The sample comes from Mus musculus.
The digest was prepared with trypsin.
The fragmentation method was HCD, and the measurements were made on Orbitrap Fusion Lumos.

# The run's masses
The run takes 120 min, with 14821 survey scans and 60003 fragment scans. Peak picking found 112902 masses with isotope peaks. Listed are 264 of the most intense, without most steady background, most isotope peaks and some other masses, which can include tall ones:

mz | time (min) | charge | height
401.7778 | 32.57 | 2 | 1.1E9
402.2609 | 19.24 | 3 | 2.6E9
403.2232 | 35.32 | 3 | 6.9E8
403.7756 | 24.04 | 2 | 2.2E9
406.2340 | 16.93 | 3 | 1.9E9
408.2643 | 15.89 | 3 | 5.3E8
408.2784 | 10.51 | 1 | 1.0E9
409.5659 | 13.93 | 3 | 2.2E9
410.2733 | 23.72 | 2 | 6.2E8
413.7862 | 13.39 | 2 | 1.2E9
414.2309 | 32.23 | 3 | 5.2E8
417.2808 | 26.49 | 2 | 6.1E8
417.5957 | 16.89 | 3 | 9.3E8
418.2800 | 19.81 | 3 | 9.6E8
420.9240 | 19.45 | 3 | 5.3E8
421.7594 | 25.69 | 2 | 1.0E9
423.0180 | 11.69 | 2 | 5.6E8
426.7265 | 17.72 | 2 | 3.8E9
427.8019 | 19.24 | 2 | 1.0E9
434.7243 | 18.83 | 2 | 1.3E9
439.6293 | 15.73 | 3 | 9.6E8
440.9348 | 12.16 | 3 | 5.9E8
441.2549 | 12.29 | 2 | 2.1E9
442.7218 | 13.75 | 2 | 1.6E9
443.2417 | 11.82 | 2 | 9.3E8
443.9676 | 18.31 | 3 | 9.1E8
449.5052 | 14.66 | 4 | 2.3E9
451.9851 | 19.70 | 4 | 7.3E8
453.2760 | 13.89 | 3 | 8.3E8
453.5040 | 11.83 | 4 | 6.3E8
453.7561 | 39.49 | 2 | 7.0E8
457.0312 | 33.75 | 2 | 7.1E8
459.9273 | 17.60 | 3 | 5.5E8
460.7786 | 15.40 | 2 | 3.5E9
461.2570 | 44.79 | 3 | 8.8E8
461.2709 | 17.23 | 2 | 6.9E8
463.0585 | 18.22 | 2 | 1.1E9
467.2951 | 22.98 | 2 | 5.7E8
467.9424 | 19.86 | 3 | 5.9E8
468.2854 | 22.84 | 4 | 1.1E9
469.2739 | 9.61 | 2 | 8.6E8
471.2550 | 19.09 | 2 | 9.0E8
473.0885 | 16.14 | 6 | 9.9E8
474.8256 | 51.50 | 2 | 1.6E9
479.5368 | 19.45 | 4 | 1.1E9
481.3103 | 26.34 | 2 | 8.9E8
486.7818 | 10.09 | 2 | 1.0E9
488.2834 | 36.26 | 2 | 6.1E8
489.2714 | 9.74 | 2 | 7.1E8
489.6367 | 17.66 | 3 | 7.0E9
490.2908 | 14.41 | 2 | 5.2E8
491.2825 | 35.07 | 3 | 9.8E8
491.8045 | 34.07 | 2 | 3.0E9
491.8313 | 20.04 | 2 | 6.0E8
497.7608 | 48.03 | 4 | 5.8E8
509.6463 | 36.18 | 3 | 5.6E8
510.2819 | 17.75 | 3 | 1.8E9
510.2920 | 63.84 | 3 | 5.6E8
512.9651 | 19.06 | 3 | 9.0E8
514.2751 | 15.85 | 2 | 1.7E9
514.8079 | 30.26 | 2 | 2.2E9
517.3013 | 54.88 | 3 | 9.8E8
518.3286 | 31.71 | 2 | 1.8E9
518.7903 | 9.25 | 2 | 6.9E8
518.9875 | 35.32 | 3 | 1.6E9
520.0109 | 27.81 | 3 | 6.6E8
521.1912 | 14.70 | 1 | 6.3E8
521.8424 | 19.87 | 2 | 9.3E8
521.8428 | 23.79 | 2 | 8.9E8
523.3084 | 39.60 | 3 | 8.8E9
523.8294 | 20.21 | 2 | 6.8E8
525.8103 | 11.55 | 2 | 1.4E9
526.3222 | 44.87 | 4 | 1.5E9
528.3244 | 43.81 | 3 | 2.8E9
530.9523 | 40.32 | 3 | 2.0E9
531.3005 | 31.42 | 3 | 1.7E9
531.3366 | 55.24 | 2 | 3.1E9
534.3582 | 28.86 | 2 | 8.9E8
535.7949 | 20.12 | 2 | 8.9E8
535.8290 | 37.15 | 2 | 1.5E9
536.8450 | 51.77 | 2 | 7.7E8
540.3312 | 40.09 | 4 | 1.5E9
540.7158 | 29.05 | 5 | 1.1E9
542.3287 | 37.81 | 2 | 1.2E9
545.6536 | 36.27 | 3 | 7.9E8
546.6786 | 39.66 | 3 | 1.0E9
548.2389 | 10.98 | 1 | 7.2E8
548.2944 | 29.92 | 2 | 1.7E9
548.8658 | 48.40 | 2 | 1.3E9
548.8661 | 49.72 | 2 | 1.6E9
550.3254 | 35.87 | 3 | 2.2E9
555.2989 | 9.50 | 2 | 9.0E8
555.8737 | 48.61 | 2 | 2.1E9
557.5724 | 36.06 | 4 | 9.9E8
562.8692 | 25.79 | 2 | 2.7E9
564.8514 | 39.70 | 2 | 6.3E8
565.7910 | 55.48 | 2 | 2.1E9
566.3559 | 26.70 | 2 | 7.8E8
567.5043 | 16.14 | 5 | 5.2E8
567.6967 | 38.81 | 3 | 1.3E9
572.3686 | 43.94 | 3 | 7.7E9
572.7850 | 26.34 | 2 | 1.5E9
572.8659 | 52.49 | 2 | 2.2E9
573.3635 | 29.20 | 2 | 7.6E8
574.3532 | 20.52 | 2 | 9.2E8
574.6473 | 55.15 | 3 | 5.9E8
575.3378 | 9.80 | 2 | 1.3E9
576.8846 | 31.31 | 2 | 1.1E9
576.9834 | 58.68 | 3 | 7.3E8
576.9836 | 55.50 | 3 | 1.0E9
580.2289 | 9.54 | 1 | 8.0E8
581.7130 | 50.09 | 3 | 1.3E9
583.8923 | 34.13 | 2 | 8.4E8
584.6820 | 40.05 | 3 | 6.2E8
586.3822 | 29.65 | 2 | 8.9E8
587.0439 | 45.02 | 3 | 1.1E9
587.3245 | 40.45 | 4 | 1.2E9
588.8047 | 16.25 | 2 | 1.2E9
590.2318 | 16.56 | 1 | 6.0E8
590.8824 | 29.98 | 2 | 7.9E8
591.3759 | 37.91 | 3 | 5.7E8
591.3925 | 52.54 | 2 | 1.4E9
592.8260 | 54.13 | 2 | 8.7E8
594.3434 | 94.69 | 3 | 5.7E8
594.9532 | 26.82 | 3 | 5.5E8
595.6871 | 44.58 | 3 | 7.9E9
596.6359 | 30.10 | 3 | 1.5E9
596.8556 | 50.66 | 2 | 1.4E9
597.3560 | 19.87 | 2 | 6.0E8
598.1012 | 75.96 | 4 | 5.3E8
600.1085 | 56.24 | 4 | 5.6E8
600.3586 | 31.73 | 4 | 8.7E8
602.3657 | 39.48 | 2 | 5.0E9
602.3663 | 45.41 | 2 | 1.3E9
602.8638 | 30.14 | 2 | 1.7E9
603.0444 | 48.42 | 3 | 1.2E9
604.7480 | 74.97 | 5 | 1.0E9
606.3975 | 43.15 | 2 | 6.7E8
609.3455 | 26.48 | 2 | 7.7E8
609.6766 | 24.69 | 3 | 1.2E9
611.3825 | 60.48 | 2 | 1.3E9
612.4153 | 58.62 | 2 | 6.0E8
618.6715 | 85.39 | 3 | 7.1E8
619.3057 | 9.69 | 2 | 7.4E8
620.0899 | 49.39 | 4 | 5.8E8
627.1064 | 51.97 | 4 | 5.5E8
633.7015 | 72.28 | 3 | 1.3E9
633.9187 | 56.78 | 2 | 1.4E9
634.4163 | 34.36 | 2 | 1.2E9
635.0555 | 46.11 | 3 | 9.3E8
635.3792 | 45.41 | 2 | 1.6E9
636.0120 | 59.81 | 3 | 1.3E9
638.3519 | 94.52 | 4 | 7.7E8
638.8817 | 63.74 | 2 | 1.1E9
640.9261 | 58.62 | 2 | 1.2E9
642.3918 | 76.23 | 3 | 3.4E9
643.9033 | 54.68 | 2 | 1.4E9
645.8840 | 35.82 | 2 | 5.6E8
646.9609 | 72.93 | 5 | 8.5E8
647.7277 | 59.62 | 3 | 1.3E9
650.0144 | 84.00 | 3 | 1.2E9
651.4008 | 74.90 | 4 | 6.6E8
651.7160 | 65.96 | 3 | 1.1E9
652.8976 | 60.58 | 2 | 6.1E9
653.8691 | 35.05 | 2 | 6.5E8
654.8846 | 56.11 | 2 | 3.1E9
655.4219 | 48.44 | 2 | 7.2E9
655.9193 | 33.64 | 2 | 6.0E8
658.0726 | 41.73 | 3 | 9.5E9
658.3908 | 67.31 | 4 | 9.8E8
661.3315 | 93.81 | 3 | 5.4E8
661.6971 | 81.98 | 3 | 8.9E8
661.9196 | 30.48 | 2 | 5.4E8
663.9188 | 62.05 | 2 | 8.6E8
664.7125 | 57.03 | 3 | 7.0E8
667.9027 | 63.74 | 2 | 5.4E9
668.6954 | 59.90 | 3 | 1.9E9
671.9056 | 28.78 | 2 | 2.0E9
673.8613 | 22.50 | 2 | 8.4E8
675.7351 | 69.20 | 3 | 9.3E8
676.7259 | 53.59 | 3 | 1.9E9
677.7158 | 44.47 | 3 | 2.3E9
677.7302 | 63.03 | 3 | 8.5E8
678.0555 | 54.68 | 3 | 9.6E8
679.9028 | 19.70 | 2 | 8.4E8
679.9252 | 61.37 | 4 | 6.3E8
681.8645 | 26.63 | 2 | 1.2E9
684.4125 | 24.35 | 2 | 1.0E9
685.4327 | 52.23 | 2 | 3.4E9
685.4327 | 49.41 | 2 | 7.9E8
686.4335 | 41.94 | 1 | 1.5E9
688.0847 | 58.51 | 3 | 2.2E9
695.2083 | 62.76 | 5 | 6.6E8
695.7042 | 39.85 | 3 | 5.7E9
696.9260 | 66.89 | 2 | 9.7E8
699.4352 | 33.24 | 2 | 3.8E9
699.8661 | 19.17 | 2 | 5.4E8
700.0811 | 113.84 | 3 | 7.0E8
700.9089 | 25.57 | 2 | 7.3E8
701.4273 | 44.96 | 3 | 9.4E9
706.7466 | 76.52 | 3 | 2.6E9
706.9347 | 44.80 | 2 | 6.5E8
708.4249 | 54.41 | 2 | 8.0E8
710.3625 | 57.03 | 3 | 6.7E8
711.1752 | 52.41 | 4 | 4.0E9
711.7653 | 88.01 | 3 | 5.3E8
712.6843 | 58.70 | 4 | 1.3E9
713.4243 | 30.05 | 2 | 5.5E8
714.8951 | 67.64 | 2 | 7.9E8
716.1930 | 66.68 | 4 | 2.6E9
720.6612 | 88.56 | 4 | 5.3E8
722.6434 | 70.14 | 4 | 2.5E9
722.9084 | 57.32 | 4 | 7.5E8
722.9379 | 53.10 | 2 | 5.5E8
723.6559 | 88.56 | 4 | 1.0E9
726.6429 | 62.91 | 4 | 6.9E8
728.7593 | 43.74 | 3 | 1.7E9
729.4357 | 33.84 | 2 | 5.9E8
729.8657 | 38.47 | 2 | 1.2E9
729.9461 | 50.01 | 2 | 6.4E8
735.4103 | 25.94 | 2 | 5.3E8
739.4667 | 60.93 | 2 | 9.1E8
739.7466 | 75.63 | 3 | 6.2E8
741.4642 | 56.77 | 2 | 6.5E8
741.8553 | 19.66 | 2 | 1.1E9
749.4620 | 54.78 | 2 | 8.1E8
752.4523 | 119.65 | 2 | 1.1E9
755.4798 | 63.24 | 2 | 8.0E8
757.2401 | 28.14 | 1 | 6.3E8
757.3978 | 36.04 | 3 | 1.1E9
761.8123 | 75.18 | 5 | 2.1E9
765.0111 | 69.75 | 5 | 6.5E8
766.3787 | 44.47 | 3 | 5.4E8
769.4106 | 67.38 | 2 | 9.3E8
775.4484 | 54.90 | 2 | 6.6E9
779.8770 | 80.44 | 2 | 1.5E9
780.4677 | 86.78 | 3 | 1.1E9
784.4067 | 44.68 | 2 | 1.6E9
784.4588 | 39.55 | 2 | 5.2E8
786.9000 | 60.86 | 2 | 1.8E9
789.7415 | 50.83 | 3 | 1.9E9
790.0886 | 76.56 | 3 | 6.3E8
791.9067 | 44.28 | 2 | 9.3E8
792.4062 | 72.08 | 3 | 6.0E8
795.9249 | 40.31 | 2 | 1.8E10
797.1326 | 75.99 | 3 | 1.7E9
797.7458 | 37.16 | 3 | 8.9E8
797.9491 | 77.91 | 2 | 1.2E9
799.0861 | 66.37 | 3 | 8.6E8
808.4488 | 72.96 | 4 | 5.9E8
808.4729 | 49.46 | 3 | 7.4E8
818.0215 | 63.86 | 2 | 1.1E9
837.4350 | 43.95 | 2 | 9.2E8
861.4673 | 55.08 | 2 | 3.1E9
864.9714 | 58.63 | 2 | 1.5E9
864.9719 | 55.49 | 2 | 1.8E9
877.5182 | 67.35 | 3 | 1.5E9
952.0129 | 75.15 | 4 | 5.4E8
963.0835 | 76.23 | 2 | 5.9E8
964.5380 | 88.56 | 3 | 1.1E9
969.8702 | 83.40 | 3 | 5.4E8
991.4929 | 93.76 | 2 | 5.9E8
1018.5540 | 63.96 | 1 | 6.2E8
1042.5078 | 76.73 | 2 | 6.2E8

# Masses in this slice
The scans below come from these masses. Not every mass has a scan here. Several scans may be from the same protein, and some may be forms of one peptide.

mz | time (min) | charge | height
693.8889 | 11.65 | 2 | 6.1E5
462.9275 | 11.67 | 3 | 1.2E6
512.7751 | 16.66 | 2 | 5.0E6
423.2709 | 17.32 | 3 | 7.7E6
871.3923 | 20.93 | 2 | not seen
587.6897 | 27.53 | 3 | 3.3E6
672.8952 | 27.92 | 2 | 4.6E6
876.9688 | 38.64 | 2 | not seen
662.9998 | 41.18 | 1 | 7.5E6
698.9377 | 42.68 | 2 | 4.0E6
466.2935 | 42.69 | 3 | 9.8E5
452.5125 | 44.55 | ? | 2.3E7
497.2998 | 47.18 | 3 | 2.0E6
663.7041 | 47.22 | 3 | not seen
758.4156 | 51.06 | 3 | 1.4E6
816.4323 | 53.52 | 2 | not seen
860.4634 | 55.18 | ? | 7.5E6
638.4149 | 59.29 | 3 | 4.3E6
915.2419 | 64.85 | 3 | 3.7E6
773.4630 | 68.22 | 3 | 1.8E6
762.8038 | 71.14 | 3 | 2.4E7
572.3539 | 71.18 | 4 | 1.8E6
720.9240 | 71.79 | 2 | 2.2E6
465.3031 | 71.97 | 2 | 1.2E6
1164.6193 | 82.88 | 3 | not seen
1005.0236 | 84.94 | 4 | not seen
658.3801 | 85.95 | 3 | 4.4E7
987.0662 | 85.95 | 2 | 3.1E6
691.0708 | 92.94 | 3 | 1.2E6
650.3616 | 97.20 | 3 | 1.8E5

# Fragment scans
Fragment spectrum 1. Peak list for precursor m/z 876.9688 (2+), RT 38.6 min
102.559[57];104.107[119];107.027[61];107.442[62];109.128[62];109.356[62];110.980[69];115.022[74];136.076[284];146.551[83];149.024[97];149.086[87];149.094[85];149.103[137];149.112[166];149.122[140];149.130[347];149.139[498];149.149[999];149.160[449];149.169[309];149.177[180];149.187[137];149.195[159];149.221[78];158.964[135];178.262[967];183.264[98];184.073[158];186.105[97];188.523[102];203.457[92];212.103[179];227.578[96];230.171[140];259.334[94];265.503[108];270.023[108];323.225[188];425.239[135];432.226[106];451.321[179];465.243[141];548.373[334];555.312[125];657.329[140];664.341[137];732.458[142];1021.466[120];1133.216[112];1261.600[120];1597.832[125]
Explained peaks: 451.32 -> y1 +K(tmtpro), 548.37 -> y2 +P, 732.46 -> y4 +PS, 465.24 -> b1 +(tmtpro)-C(cam), 664.34 -> b3 +QA
Interpretation: (tmtpro)-C(cam)QAWGNPSPK(tmtpro)
Reliability: 0.90
Alternatives: nothing close
From: Intercellular adhesion molecule 1 (Icam1, P13597)

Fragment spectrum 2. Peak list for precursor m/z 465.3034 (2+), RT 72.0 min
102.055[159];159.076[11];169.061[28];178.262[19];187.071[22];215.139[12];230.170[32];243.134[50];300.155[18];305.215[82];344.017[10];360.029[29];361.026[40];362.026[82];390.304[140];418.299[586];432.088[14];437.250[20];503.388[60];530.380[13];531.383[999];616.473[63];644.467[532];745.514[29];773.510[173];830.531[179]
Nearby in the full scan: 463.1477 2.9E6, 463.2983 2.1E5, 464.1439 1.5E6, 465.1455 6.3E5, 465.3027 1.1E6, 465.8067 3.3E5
Explained peaks: nothing assigned
Interpretation: no confident match

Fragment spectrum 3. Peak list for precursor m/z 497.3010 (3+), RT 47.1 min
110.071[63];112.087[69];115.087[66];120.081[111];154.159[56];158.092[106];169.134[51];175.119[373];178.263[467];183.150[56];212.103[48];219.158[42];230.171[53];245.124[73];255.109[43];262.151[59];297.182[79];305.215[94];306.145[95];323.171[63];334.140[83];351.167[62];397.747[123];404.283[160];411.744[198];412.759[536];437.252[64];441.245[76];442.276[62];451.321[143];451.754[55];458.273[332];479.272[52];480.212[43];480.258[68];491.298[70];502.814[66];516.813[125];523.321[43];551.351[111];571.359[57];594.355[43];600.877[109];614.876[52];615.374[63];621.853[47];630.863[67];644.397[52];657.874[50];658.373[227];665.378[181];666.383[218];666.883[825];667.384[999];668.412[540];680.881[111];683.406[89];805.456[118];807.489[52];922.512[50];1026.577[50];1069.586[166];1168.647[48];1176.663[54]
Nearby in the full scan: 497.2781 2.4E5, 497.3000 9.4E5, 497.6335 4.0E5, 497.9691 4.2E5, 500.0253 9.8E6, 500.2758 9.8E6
Explained peaks: 175.12 -> y1 +R, 262.15 -> y2 +S, 458.27 -> y4 +PV, 571.36 -> y5 +L, 668.41 -> y6 +P, 412.76 -> y7(2+) +R, 404.28 -> b1 +(tmtpro)-V, 551.35 -> b2 +F, 666.38 -> b3 +D, 411.74 -> b4(2+) +R, 516.81 -> b6(2+) +PL, 614.88 -> b8(2+) +PV, 158.09 -> y1-17, 245.12 -> y2-17, 441.25 -> y4-17, 807.49 -> y7-17, 922.51 -> y8-17, 1069.59 -> y9-17, 805.46 -> b4-17, 451.75 -> b5-17(2+), 491.30 -> prec-18(3+), 112.09 -> immonium R-17, 120.08 -> immonium F, 305.22 -> tag ion, 615.37 -> b8(2+) M+1
Interpretation: (tmtpro)-VFDRPLPVSR
Reliability: 0.99
Alternatives: nothing close
From: Proteasome subunit alpha type-1 (Psma1, Q9R1P4)

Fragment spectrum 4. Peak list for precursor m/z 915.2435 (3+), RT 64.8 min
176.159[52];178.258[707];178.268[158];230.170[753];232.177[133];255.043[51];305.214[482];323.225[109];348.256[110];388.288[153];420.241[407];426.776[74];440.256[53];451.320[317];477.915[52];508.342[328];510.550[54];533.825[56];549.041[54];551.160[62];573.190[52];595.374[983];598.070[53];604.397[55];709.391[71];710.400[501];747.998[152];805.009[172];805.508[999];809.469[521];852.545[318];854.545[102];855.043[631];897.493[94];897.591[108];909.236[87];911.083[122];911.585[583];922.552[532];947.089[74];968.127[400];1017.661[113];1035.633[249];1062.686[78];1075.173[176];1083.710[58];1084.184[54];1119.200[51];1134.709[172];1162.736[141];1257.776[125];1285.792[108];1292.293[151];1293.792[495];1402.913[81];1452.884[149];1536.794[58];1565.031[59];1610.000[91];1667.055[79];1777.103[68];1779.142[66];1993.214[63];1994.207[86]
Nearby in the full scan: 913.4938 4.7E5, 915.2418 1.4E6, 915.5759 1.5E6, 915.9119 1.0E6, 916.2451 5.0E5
Explained peaks: 451.32 -> y1 +K(tmtpro), 508.34 -> y2 +G, 595.37 -> y3 +S, 710.40 -> y4 +D, 809.47 -> y5 +V, 922.55 -> y6 +I, 1035.63 -> y7 +I, 1134.71 -> y8 +V, 1162.74 -> y13(2+), 420.24 -> b1 +(tmtpro)-D, 852.55 -> b2 +K(tmtpro), 426.78 -> b2(2+), 1062.69 -> b4 +PL, 748.00 -> b5(2+) +K(tmtpro), 1610.00 -> b6 +D, 805.51 -> b6(2+), 855.04 -> b7(2+) +V, 911.59 -> b8(2+) +I, 968.13 -> b9(2+) +I, 1017.66 -> b10(2+) +V, 1075.17 -> b11(2+) +D, 1777.10 -> y11-18, 909.24 -> prec-18(3+), 305.21 -> tag ion
Interpretation: (tmtpro)-DK(tmtpro)PLK(tmtpro)DVIIVDSGK(tmtpro)
Reliability: 0.99
Alternatives: nothing close
From: Peptidyl-prolyl cis-trans isomerase B (Ppib, P24369)

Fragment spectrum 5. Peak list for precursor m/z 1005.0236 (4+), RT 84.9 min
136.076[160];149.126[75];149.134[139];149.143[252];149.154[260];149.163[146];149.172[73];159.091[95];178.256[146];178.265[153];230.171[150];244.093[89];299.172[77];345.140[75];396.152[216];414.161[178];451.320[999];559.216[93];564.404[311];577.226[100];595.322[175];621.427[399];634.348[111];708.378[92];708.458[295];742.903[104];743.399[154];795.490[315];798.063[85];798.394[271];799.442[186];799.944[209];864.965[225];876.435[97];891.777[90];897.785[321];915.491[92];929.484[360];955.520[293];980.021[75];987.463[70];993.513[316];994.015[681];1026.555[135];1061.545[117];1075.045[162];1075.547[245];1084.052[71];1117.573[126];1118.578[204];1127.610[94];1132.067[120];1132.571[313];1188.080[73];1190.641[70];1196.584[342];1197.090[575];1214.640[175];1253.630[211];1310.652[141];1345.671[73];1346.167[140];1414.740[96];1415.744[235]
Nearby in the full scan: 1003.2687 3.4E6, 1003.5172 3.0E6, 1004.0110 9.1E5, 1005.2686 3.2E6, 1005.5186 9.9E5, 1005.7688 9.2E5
Explained peaks: 451.32 -> y1 +K(tmtpro), 564.40 -> y2 +L, 621.43 -> y3 +G, 708.46 -> y4 +S, 795.49 -> y5 +S, 955.52 -> y6 +C(cam), 1026.56 -> y7 +A, 1127.61 -> y8 +T, 1214.64 -> y9 +S, 634.35 -> b3 +(tmtpro)-TNN, 595.32 -> b7(2+), 742.90 -> b10(2+) +PPT, 799.44 -> b11(2+) +L, 864.97 -> b12(2+) +M, 929.48 -> b13(2+) +E, 993.51 -> b14(2+) +Q, 1075.05 -> b15(2+) +Y, 1132.07 -> b16(2+) +N, 1196.58 -> b17(2+) +E, 1345.67 -> b20(2+) +INA, 1188.08 -> b17-17(2+), 244.09 -> NE internal, 299.17 -> INA internal, 136.08 -> immonium Y, 159.09 -> immonium W, 743.40 -> b10(2+) M+1, 799.94 -> b11(2+) M+1, 994.02 -> b14(2+) M+1, 1075.55 -> b15(2+) M+1, 1132.57 -> b16(2+) M+1, 1197.09 -> b17(2+) M+1, 1346.17 -> b20(2+) M+1
Interpretation: (tmtpro)-TNNWVNRPPTLMEQYNEINAISTAC(cam)SSGLK(tmtpro)
Reliability: 0.99
Alternatives: nothing close
From: Aminopeptidase N (Anpep, P97449)

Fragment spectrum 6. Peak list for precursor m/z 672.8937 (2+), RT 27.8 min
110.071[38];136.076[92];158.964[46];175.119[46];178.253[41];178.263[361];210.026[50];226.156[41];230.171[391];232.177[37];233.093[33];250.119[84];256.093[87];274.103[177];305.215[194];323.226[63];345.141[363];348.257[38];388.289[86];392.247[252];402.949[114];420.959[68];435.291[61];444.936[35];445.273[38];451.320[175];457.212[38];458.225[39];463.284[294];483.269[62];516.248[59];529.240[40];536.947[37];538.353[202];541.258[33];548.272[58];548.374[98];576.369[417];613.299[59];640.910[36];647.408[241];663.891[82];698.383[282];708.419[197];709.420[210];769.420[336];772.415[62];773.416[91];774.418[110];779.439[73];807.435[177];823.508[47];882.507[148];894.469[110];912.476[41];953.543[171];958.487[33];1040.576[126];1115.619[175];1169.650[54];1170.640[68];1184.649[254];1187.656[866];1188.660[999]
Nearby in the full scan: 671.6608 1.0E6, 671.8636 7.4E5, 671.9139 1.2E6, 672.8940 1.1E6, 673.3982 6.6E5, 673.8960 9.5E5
Explained peaks: 451.32 -> y1 +K(tmtpro), 538.35 -> y2 +S, 698.38 -> y3 +C(cam), 769.42 -> y4 +A, 882.51 -> y5 +L, 953.54 -> y6 +A, 392.25 -> b1 +(tmtpro)-S, 463.28 -> b2 +A, 576.37 -> b3 +L, 647.41 -> b4 +A, 807.44 -> b5 +C(cam), 894.47 -> b6 +S, 445.27 -> b2-18, 435.29 -> a2, 548.37 -> a3, 779.44 -> a5, 663.89 -> prec-18(2+), 305.22 -> tag ion
Interpretation: (tmtpro)-SALAC(cam)SK(tmtpro)
Reliability: 0.99
Alternatives: nothing close
From: Aminopeptidase N (Anpep, P97449)

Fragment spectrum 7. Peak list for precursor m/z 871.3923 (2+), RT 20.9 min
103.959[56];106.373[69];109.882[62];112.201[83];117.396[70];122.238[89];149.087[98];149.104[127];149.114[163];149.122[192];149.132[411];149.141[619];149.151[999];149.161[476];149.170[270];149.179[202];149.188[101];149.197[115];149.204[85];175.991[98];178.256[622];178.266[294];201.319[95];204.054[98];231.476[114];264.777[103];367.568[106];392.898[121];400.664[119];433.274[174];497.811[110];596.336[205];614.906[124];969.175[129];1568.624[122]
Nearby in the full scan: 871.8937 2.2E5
Explained peaks: nothing assigned
Interpretation: not identified

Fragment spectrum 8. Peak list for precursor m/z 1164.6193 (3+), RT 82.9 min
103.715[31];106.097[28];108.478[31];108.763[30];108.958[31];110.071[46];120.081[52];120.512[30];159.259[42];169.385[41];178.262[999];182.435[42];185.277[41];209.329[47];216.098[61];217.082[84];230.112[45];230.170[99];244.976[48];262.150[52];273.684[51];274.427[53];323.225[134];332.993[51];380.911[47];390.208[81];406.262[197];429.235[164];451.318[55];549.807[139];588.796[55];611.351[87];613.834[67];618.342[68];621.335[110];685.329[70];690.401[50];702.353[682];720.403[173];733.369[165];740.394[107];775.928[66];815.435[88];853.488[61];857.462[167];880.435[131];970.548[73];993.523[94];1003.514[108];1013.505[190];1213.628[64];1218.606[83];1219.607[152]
Explained peaks: 451.32 -> y1 +K(tmtpro), 611.35 -> y2 +C(cam), 740.39 -> y3 +E, 1013.51 -> y5 +C(cam)I, 1213.63 -> y7 +TV, 621.34 -> b3 +(tmtpro)-GMQ, 720.40 -> b4 +V, 857.46 -> b5 +H, 429.24 -> b5(2+), 970.55 -> b6 +I, 549.81 -> b7(2+) +Q, 613.83 -> b8(2+) +Q, 775.93 -> b12(2+), 110.07 -> immonium H
Interpretation: (tmtpro)-GMQVHIQQIGPGMVQQIQTVC(cam)IEC(cam)K(tmtpro) picked at isotope +1
Reliability: 0.98
Alternatives: nothing close
From: DnaJ homolog subfamily A member 4 (Dnaja4, Q9JMC3)

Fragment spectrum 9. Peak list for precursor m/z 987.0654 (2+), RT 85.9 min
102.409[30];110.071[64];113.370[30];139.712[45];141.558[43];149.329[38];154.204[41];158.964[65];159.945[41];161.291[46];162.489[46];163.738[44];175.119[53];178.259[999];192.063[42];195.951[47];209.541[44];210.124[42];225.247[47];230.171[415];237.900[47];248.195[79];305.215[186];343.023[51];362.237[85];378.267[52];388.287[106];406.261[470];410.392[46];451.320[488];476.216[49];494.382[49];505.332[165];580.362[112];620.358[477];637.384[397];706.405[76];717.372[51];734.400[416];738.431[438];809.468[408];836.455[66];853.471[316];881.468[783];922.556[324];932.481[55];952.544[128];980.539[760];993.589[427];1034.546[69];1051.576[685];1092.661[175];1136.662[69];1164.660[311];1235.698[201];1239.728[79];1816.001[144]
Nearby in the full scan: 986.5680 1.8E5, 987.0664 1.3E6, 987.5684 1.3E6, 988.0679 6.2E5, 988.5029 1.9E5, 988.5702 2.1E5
Explained peaks: 451.32 -> y1 +K(tmtpro), 580.36 -> y2 +E, 637.38 -> y3 +G, 738.43 -> y4 +T, 809.47 -> y5 +A, 922.56 -> y6 +L, 993.59 -> y7 +A, 1092.66 -> y8 +V, 1239.73 -> y9 +F, 406.26 -> b1 +(tmtpro)-T, 505.33 -> b2 +V, 620.36 -> b3 +D, 734.40 -> b4 +N, 881.47 -> b5 +F, 980.54 -> b6 +V, 1051.58 -> b7 +A, 1164.66 -> b8 +L, 1235.70 -> b9 +A, 717.37 -> b4-17, 1034.55 -> b7-17, 378.27 -> a1, 706.41 -> a4, 853.47 -> a5, 952.54 -> a6, 1136.66 -> a8, 476.22 -> VDNF internal, 305.22 -> tag ion
Interpretation: (tmtpro)-TVDNFVALATGEK(tmtpro)
Reliability: 0.99
Alternatives: nothing close
From: Peptidyl-prolyl cis-trans isomerase B (Ppib, P24369)

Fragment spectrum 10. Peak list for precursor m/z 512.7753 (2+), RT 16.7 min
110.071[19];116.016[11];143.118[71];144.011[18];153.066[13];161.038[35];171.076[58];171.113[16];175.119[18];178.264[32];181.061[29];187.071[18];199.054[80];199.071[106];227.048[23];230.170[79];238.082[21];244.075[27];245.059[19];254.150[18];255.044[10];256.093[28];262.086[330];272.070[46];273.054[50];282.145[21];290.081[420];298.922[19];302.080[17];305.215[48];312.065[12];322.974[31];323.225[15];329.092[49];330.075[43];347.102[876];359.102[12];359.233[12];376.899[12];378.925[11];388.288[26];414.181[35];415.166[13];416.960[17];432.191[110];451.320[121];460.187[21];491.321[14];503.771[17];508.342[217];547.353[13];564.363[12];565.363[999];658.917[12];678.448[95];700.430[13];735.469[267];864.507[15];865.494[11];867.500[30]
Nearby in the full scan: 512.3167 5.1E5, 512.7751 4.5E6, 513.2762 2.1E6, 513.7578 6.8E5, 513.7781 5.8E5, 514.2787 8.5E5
Explained peaks: 451.32 -> y1 +K(tmtpro), 508.34 -> y2 +G, 565.36 -> y3 +G, 678.45 -> y4 +I, 735.47 -> y5 +G, 864.51 -> y6 +E, 290.08 -> b2 +C(cam)E, 347.10 -> b3 +G, 460.19 -> b4 +I, 547.35 -> y3-18, 272.07 -> b2-18, 329.09 -> b3-18, 262.09 -> a2, 432.19 -> a4, 503.77 -> prec-18(2+), 143.12 -> GI-28 internal, 171.11 -> GI internal, 187.07 -> EG internal, 305.22 -> tag ion
Interpretation: C(cam)EGIGGK(tmtpro)
Reliability: 0.99
Alternatives: nothing close
From: DnaJ homolog subfamily A member 4 (Dnaja4, Q9JMC3)

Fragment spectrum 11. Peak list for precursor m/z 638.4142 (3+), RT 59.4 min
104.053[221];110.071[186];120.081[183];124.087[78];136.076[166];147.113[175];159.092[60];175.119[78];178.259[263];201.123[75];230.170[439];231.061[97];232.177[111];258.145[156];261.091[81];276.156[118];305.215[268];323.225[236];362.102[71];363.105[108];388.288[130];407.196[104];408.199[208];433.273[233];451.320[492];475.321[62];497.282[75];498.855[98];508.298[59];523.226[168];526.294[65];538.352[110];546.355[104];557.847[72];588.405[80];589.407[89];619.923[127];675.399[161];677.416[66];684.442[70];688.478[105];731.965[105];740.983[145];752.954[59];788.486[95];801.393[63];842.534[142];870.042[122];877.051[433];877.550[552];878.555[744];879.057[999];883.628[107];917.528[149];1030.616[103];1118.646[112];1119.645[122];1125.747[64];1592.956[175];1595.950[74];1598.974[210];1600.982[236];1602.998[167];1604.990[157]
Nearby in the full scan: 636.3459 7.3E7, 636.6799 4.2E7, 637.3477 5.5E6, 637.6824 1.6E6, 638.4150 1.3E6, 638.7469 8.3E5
Explained peaks: 451.32 -> y1 +K(tmtpro), 883.63 -> y2 +K(tmtpro), 498.86 -> y3(2+) +I, 1125.75 -> y4 +E, 619.92 -> y5(2+) +L, 684.44 -> y6(2+) +E, 740.98 -> y7(2+) +L, 433.27 -> b1 +(tmtpro)-Q, 546.36 -> b2 +L, 675.40 -> b3 +E, 788.49 -> b4 +L, 917.53 -> b5 +E, 1030.62 -> b6 +I, 731.97 -> b7(2+) +K(tmtpro), 305.22 -> tag ion
Interpretation: (tmtpro)-QLELEIK(tmtpro)K(tmtpro)
Reliability: 0.99
Alternatives: nothing close
From: Charged multivesicular body protein 2b (Chmp2b, Q8BJF9)

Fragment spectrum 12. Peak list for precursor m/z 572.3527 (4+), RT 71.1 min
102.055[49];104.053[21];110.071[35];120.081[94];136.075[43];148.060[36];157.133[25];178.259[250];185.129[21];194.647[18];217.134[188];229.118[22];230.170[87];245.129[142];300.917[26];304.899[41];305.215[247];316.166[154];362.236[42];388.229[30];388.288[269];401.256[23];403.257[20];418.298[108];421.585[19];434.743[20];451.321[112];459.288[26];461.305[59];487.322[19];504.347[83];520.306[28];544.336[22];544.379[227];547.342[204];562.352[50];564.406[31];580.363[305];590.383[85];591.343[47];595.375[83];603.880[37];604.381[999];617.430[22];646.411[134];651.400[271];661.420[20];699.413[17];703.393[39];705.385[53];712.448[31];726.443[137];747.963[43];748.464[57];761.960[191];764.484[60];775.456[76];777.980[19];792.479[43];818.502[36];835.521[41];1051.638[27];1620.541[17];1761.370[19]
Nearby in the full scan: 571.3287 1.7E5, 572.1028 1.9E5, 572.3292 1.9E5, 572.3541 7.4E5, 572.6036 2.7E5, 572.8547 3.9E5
Explained peaks: 148.06 -> y1 +E, 580.36 -> y2 +K(tmtpro), 651.40 -> y3 +A, 764.48 -> y4 +I, 835.52 -> y5 +A, 418.30 -> b1 +(tmtpro)-I, 547.34 -> b2 +E, 646.41 -> b3 +V, 775.46 -> b4 +E, 604.38 -> b5(2+) +K(tmtpro), 726.44 -> b7(2+) +PF, 761.96 -> b8(2+) +A, 818.50 -> b9(2+) +I, 562.35 -> y2-18, 747.96 -> y8-17(2+), 595.38 -> b5-18(2+), 157.13 -> AI-28 internal, 185.13 -> AI internal, 217.13 -> PF-28 internal, 229.12 -> EV internal, 245.13 -> PF internal, 316.17 -> PFA internal, 504.35 -> AK(tmtpro) internal, 617.43 -> IAK(tmtpro) internal, 661.42 -> VEK(tmtpro) internal, 748.46 -> K(tmtpro)PFA internal, 102.06 -> immonium E, 120.08 -> immonium F, 305.22 -> tag ion
Interpretation: (tmtpro)-IEVEK(tmtpro)PFAIAK(tmtpro)E
Reliability: 0.99
Alternatives: nothing close
From: Peptidyl-prolyl cis-trans isomerase B (Ppib, P24369)

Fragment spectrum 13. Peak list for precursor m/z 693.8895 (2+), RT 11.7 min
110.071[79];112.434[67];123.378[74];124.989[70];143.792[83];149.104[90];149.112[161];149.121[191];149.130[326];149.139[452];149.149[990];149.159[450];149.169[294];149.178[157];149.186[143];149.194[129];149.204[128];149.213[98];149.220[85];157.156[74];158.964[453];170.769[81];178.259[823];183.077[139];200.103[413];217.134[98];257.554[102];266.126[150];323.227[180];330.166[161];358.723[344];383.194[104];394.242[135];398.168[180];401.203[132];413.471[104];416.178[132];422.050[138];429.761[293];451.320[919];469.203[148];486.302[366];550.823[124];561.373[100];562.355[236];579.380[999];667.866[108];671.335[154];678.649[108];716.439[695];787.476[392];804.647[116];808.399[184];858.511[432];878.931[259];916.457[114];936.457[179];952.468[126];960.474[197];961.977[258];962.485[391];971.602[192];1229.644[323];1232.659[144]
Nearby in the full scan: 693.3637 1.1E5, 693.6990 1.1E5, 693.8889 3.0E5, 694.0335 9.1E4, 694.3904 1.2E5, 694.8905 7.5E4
Explained peaks: 451.32 -> y1 +K(tmtpro), 579.38 -> y2 +Q, 716.44 -> y3 +H, 787.48 -> y4 +A, 858.51 -> y5 +A, 429.76 -> y5(2+), 971.60 -> y6 +L, 486.30 -> y6(2+), 550.82 -> y7(2+) +E, 200.10 -> b2 +AQ, 416.18 -> b4 +SE, 671.34 -> b7 +LAA, 808.40 -> b8 +H, 936.46 -> b9 +Q, 562.36 -> y2-17, 183.08 -> b2-17, 398.17 -> b4-18, 330.17 -> SEL internal, 401.20 -> SELA internal, 110.07 -> immonium H
Interpretation: AQSELAAHQK(tmtpro)
Reliability: 0.99
Alternatives: nothing close
From: Proteasome subunit alpha type-1 (Psma1, Q9R1P4)

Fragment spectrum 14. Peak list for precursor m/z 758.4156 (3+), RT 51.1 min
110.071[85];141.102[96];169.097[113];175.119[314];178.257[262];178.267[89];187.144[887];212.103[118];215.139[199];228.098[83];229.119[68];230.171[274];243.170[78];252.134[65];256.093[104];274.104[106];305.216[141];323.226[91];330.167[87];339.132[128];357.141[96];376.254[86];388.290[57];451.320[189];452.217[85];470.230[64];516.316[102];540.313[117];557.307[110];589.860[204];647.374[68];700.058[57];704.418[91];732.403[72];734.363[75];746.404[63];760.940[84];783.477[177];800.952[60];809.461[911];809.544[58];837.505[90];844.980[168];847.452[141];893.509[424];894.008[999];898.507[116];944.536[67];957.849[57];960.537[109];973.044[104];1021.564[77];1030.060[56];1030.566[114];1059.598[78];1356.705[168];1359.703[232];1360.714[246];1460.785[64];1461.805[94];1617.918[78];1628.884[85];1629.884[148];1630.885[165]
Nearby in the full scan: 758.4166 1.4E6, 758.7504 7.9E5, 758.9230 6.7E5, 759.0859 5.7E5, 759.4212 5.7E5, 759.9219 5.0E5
Explained peaks: 175.12 -> y1 +R, 516.32 -> y4 +LVE, 746.40 -> y6 +TE, 589.86 -> y7(2+) +K(tmtpro), 647.37 -> y8(2+) +D, 760.94 -> y10(2+) +NI, 1617.92 -> y11 +P, 809.46 -> y11(2+), 844.98 -> y12(2+) +A, 893.51 -> y13(2+) +P, 1030.06 -> y16(2+) +DGT, 215.14 -> b2 +TL, 330.17 -> b3 +D, 1628.88 -> b13, 800.95 -> y11-17(2+), 470.23 -> b5-18, 187.14 -> a2, 256.09 -> DGT-18 internal, 274.10 -> DGT internal, 305.22 -> tag ion, 1030.57 -> y16(2+) M+1, 1629.88 -> b13 M+1, 1630.89 -> b13 M+2
Interpretation: TLDGTPAPNIDK(tmtpro)TELVER
Reliability: 0.99
Alternatives: nothing close
From: Aminopeptidase N (Anpep, P97449)

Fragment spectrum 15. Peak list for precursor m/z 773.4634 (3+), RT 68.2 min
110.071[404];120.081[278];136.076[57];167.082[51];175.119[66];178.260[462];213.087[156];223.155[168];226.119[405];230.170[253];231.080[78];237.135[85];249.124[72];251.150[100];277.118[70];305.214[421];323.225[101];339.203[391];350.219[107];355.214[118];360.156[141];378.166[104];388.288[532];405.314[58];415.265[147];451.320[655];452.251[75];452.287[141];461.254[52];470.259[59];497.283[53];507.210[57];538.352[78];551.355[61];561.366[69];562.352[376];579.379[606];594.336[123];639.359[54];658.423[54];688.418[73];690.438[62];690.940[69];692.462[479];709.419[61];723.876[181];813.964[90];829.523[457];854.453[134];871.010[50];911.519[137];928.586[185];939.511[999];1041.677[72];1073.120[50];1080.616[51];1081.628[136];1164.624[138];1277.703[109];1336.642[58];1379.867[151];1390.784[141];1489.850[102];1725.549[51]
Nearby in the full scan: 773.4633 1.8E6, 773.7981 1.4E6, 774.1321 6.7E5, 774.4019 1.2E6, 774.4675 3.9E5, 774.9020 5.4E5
Explained peaks: 451.32 -> y1 +K(tmtpro), 579.38 -> y2 +Q, 692.46 -> y3 +I, 829.52 -> y4 +H, 415.27 -> y4(2+), 928.59 -> y5 +V, 1041.68 -> y6 +I, 1379.87 -> y9 +PQI, 690.44 -> y9(2+), 378.17 -> b3 +(ac)-STF, 507.21 -> b4 +E, 939.51 -> b5 +K(tmtpro), 470.26 -> b5(2+), 1164.62 -> b7 +PQ, 1277.70 -> b8 +I, 639.36 -> b8(2+), 1390.78 -> b9 +I, 1489.85 -> b10 +V, 813.96 -> b11(2+) +H, 561.37 -> y2-18, 562.35 -> y2-17, 213.09 -> b2-18, 360.16 -> b3-18, 461.25 -> b5-18(2+), 911.52 -> a5, 223.16 -> HI-28 internal, 226.12 -> PQ internal, 237.14 -> VH internal, 249.12 -> TF internal, 251.15 -> HI internal, 277.12 -> FE internal, 339.20 -> PQI internal, 350.22 -> IVH internal, 452.29 -> PQII internal, 551.36 -> PQIIV internal, 658.42 -> K(tmtpro)PQ internal, 688.42 -> PQIIVH internal, 709.42 -> FEK(tmtpro) internal, 110.07 -> immonium H, 120.08 -> immonium F, 305.21 -> tag ion, 690.94 -> y9(2+) M+1
Interpretation: (ac)-STFEK(tmtpro)PQIIVHIQK(tmtpro)
Reliability: 0.99
Alternatives: nothing close
From: Dynein axonemal assembly factor 10 (Dnaaf10, Q8BGF3)

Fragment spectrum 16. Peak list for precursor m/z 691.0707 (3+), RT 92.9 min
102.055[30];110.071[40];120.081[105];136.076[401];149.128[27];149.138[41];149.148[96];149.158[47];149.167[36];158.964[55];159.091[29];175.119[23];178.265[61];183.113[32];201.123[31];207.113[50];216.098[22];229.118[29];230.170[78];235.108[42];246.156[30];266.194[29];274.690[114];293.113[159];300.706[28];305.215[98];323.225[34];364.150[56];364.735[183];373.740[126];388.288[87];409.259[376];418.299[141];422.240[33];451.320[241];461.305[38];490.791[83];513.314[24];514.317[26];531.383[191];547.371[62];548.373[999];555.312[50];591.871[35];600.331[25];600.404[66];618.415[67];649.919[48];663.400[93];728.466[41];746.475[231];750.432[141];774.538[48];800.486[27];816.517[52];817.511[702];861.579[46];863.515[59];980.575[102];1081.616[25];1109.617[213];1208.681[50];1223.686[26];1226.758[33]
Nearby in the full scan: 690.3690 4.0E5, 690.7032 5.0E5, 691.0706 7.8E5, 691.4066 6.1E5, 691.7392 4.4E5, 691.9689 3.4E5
Explained peaks: 451.32 -> y1 +K(tmtpro), 548.37 -> y2 +P, 274.69 -> y2(2+), 663.40 -> y3 +D, 750.43 -> y4 +S, 863.52 -> y5 +L, 418.30 -> b1 +(tmtpro)-L, 531.38 -> b2 +I, 618.42 -> b3 +S, 746.48 -> b4 +Q, 817.51 -> b5 +A, 980.58 -> b6 +Y, 1109.62 -> b7 +E, 1208.68 -> b8 +V, 600.40 -> b3-18, 728.47 -> b4-18, 800.49 -> b5-17, 1081.62 -> a7, 183.11 -> IS-18 internal, 201.12 -> IS internal, 207.11 -> AY-28 internal, 216.10 -> SQ internal, 229.12 -> EV internal, 235.11 -> AY internal, 293.11 -> YE internal, 364.15 -> AYE internal, 102.06 -> immonium E, 136.08 -> immonium Y, 305.22 -> tag ion
Interpretation: (tmtpro)-LISQAYEVLSDPK(tmtpro)
Reliability: 0.99
Alternatives: nothing close
From: DnaJ homolog subfamily A member 4 (Dnaja4, Q9JMC3)

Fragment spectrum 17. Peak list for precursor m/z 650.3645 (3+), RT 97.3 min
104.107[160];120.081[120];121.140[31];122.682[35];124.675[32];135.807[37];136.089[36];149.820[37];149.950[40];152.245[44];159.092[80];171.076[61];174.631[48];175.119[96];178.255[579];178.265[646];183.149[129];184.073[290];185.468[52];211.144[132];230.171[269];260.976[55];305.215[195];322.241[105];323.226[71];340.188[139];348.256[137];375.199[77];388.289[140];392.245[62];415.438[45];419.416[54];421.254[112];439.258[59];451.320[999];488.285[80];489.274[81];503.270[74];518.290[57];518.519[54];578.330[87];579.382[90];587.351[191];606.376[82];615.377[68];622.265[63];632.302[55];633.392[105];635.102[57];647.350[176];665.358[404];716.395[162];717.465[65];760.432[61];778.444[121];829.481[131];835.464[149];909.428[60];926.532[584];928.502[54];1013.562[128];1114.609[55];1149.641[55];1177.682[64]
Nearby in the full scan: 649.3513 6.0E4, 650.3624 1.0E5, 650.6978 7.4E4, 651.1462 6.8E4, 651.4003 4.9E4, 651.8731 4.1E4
Explained peaks: 175.12 -> y1 +R, 375.20 -> y3 +AE, 488.29 -> y4 +L, 587.35 -> y5 +V, 716.40 -> y6 +E, 829.48 -> y7 +L, 926.53 -> y8 +P, 1013.56 -> y9 +S, 1114.61 -> y10 +T, 392.25 -> b1 +(tmtpro)-S, 578.33 -> b2 +W, 665.36 -> b3 +S, 778.44 -> b4 +L, 835.46 -> b5 +G, 647.35 -> b3-18, 760.43 -> b4-18, 340.19 -> PLE internal, 439.26 -> PLEV internal, 159.09 -> immonium W, 305.22 -> tag ion
Interpretation: (tmtpro)-SWSLGTSPLEVLAER
Reliability: 0.99
Alternatives: nothing close
From: [F-actin]-monooxygenase MICAL3 (Mical3, Q8CJ19)

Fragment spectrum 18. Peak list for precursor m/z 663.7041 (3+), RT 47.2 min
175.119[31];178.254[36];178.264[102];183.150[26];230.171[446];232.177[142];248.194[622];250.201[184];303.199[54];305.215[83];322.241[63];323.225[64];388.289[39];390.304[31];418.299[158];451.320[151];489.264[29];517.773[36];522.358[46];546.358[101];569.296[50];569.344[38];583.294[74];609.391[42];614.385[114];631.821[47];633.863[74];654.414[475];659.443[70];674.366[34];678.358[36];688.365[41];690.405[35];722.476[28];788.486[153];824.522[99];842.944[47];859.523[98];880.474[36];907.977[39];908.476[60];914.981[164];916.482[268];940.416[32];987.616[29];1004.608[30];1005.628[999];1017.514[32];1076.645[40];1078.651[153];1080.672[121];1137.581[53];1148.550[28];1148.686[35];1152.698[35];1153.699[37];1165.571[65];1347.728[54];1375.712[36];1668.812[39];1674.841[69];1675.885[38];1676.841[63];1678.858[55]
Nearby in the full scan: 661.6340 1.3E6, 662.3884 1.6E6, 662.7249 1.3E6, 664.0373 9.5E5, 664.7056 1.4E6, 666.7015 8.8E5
Explained peaks: 451.32 -> y1 +K(tmtpro), 614.39 -> y2 +Y, 824.52 -> y4 +PI, 489.26 -> b5(2+), 517.77 -> b6(2+) +G, 1165.57 -> b7 +M, 583.29 -> b7(2+), 631.82 -> b8(2+) +P, 1375.71 -> b9 +I, 688.37 -> b9(2+), 1017.51 -> b6-17, 1148.55 -> b7-17, 1137.58 -> a7, 1347.73 -> a9, 305.22 -> tag ion
Interpretation: (tmtpro)-C(cam)IRNEGMPIYK(tmtpro)
Reliability: 0.90
Alternatives: nothing close
From: DnaJ homolog subfamily A member 4 (Dnaja4, Q9JMC3)

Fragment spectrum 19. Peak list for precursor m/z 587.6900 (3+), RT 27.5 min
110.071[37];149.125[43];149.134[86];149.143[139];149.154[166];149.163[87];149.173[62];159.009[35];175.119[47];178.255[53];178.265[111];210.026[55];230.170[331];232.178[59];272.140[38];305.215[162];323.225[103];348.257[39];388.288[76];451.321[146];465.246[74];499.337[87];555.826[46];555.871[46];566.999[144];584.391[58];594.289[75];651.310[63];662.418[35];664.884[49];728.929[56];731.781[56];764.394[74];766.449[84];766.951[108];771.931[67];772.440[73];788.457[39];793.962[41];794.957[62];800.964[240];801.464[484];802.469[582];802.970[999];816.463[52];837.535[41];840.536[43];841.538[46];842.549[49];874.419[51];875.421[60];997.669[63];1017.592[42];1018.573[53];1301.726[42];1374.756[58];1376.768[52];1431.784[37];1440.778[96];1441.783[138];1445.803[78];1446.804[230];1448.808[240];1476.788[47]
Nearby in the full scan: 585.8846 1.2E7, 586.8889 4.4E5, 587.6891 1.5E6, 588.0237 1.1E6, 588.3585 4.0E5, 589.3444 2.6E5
Explained peaks: 451.32 -> y1 +K(tmtpro), 997.67 -> y4 +GGK(tmtpro), 499.34 -> y4(2+), 584.39 -> y6(2+) +GI, 465.25 -> b1 +(tmtpro)-C(cam), 594.29 -> b2 +E, 651.31 -> b3 +G, 764.39 -> b4 +I, 305.22 -> tag ion
Interpretation: (tmtpro)-C(cam)EGIGGK(tmtpro)K(tmtpro)
Reliability: 0.90
Alternatives: nothing close
From: DnaJ homolog subfamily A member 4 (Dnaja4, Q9JMC3)

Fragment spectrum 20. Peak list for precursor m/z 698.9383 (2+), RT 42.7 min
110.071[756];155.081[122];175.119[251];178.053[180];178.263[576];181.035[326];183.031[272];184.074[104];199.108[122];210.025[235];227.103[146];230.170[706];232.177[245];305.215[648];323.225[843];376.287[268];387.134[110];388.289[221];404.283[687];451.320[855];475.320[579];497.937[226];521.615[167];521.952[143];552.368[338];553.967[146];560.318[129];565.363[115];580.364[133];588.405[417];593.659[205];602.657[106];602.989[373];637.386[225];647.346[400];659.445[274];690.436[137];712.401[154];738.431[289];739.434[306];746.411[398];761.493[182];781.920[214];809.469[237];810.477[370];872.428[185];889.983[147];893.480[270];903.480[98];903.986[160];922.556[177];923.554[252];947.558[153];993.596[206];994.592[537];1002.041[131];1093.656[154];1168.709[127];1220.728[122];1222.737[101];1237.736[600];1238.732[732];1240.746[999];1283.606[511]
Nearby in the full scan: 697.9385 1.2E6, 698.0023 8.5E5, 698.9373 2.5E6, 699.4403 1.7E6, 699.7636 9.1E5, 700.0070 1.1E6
Against scan 9, the neutral mass is about 576.25 Da lighter. Recurring here: that scan's y1, y2, y3, y4, y5, y6 and y7. Shifted by that mass: that scan's b6 to 404.28 (b1 here), b7 to 475.32 (b2 here), b8 to 588.41 (b3 here), b9 to 659.45 (b4 here).
Explained peaks: 451.32 -> y1 +K(tmtpro), 580.36 -> y2 +E, 637.39 -> y3 +G, 738.43 -> y4 +T, 809.47 -> y5 +A, 922.56 -> y6 +L, 993.60 -> y7 +A, 404.28 -> b1 +(tmtpro)-V, 475.32 -> b2 +A, 588.41 -> b3 +L, 659.45 -> b4 +A, 376.29 -> a1, 305.22 -> tag ion
Interpretation: (tmtpro)-VALATGEK(tmtpro)
Reliability: 0.99
Alternatives: nothing close
From: Peptidyl-prolyl cis-trans isomerase B (Ppib, P24369) (or a close relative)

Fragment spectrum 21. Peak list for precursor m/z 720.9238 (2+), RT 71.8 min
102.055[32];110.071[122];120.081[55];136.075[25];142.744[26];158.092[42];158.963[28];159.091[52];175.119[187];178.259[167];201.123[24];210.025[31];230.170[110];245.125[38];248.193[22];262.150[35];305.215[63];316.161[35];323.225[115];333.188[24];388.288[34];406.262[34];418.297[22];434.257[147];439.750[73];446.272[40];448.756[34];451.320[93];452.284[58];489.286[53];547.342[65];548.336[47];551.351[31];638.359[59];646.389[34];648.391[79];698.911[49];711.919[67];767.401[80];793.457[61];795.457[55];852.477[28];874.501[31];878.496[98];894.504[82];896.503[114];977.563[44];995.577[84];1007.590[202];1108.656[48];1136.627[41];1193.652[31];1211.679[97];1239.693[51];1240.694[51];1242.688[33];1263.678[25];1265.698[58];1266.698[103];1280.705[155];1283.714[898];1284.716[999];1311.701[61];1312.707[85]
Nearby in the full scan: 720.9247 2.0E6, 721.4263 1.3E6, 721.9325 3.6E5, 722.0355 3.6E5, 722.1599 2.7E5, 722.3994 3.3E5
Explained peaks: 175.12 -> y1 +R, 262.15 -> y2 +S, 333.19 -> y3 +A, 446.27 -> y4 +L, 646.39 -> y6 +TV, 793.46 -> y7 +F, 894.50 -> y8 +T, 1007.59 -> y9 +I, 434.26 -> b1 +(tmtpro)-E, 547.34 -> b2 +I, 648.39 -> b3 +T, 795.46 -> b4 +F, 896.50 -> b5 +T, 995.58 -> b6 +V, 1108.66 -> b7 +L, 158.09 -> y1-17, 245.13 -> y2-17, 316.16 -> y3-17, 878.50 -> b5-18, 977.56 -> b6-18, 406.26 -> a1, 711.92 -> prec-18(2+), 102.06 -> immonium E, 120.08 -> immonium F, 305.22 -> tag ion
Interpretation: (tmtpro)-EITFTVLASR
Reliability: 0.99
Alternatives: nothing close
From: Intercellular adhesion molecule 1 (Icam1, P13597)

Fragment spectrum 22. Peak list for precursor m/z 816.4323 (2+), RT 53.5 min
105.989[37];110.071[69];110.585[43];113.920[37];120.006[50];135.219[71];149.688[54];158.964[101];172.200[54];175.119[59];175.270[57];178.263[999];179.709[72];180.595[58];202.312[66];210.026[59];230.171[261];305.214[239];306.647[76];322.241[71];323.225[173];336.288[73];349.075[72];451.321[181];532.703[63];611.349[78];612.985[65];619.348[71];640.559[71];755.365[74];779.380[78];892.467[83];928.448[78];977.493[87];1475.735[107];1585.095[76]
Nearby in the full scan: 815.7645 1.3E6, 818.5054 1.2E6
Explained peaks: 451.32 -> y1 +K(tmtpro), 611.35 -> y2 +C(cam), 619.35 -> b2 +(tmtpro)-WQ, 779.38 -> b3 +C(cam), 892.47 -> b4 +I, 305.21 -> tag ion
Interpretation: (tmtpro)-WQC(cam)IEC(cam)K(tmtpro)
Reliability: 0.75
Alternatives: nothing close
From: Zinc finger protein neuro-d4 (Dpf1, Q9QX66) (or a close relative), if the peptide is right

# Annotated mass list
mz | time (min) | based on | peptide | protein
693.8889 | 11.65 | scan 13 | AQSELAAHQK(tmtpro) | Psma1
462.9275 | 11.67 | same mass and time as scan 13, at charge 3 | AQSELAAHQK(tmtpro) | Psma1
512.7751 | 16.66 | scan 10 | C(cam)EGIGGK(tmtpro) | Dnaja4
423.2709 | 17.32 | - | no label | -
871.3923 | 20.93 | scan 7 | no label | -
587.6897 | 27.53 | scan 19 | (tmtpro)-C(cam)EGIGGK(tmtpro)K(tmtpro) | Dnaja4
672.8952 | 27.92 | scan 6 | (tmtpro)-SALAC(cam)SK(tmtpro) | Anpep
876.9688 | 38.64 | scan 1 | (tmtpro)-C(cam)QAWGNPSPK(tmtpro) | Icam1
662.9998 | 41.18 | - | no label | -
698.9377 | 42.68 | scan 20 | (tmtpro)-VALATGEK(tmtpro) | Ppib (or a close relative)
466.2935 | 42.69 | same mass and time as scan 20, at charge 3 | (tmtpro)-VALATGEK(tmtpro) | Ppib (or a close relative)
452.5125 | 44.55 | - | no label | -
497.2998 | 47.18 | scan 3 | (tmtpro)-VFDRPLPVSR | Psma1
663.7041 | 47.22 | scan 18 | (tmtpro)-C(cam)IRNEGMPIYK(tmtpro) | Dnaja4
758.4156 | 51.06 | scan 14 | TLDGTPAPNIDK(tmtpro)TELVER | Anpep
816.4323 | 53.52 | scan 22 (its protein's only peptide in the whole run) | (tmtpro)-WQC(cam)IEC(cam)K(tmtpro) (uncertain) | Dpf1 (or a close relative), if the peptide is right (rests on one peptide)
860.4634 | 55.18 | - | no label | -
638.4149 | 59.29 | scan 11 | (tmtpro)-QLELEIK(tmtpro)K(tmtpro) | Chmp2b
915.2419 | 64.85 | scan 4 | (tmtpro)-DK(tmtpro)PLK(tmtpro)DVIIVDSGK(tmtpro) | Ppib
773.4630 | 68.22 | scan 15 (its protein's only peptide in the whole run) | (ac)-STFEK(tmtpro)PQIIVHIQK(tmtpro) | Dnaaf10 (rests on one peptide)
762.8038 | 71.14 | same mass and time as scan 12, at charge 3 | (tmtpro)-IEVEK(tmtpro)PFAIAK(tmtpro)E | Ppib
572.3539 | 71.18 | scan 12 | (tmtpro)-IEVEK(tmtpro)PFAIAK(tmtpro)E | Ppib
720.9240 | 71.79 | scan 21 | (tmtpro)-EITFTVLASR | Icam1
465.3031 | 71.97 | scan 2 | no label | -
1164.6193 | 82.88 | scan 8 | (tmtpro)-GMQVHIQQIGPGMVQQIQTVC(cam)IEC(cam)K(tmtpro) picked at isotope +1 | Dnaja4
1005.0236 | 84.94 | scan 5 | (tmtpro)-TNNWVNRPPTLMEQYNEINAISTAC(cam)SSGLK(tmtpro) | Anpep
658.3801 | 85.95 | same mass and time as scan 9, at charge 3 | (tmtpro)-TVDNFVALATGEK(tmtpro) | Ppib
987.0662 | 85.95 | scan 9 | (tmtpro)-TVDNFVALATGEK(tmtpro) | Ppib
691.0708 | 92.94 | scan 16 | (tmtpro)-LISQAYEVLSDPK(tmtpro) | Dnaja4
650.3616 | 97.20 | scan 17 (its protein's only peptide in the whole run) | (tmtpro)-SWSLGTSPLEVLAER | Mical3 (rests on one peptide)

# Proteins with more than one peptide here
- Scans 1 and 21: 2 peptides of Intercellular adhesion molecule 1 (Icam1, P13597). These scans cover residues 170-179 and 422-431 of its 537 residues.
- Scans 3 and 13: 2 peptides of Proteasome subunit alpha type-1 (Psma1, Q9R1P4). These scans cover residues 52-61 and 98-107 of its 263 residues.
- Scans 4, 9, 12 and 20: 4 peptides of Peptidyl-prolyl cis-trans isomerase B (Ppib, P24369). These scans cover residues 72-84 and 191-216 of its 216 residues. 1 of the peptides could also come from a close relative.
- Scans 5, 6 and 14: 3 peptides of Aminopeptidase N (Anpep, P97449). These scans cover residues 141-158, 736-765 and 829-835 of its 966 residues.
- Scans 8, 10, 16, 18 and 19: 5 peptides of DnaJ homolog subfamily A member 4 (Dnaja4, Q9JMC3). These scans cover residues 47-59, 138-145, 158-182 and 303-313 of its 397 residues.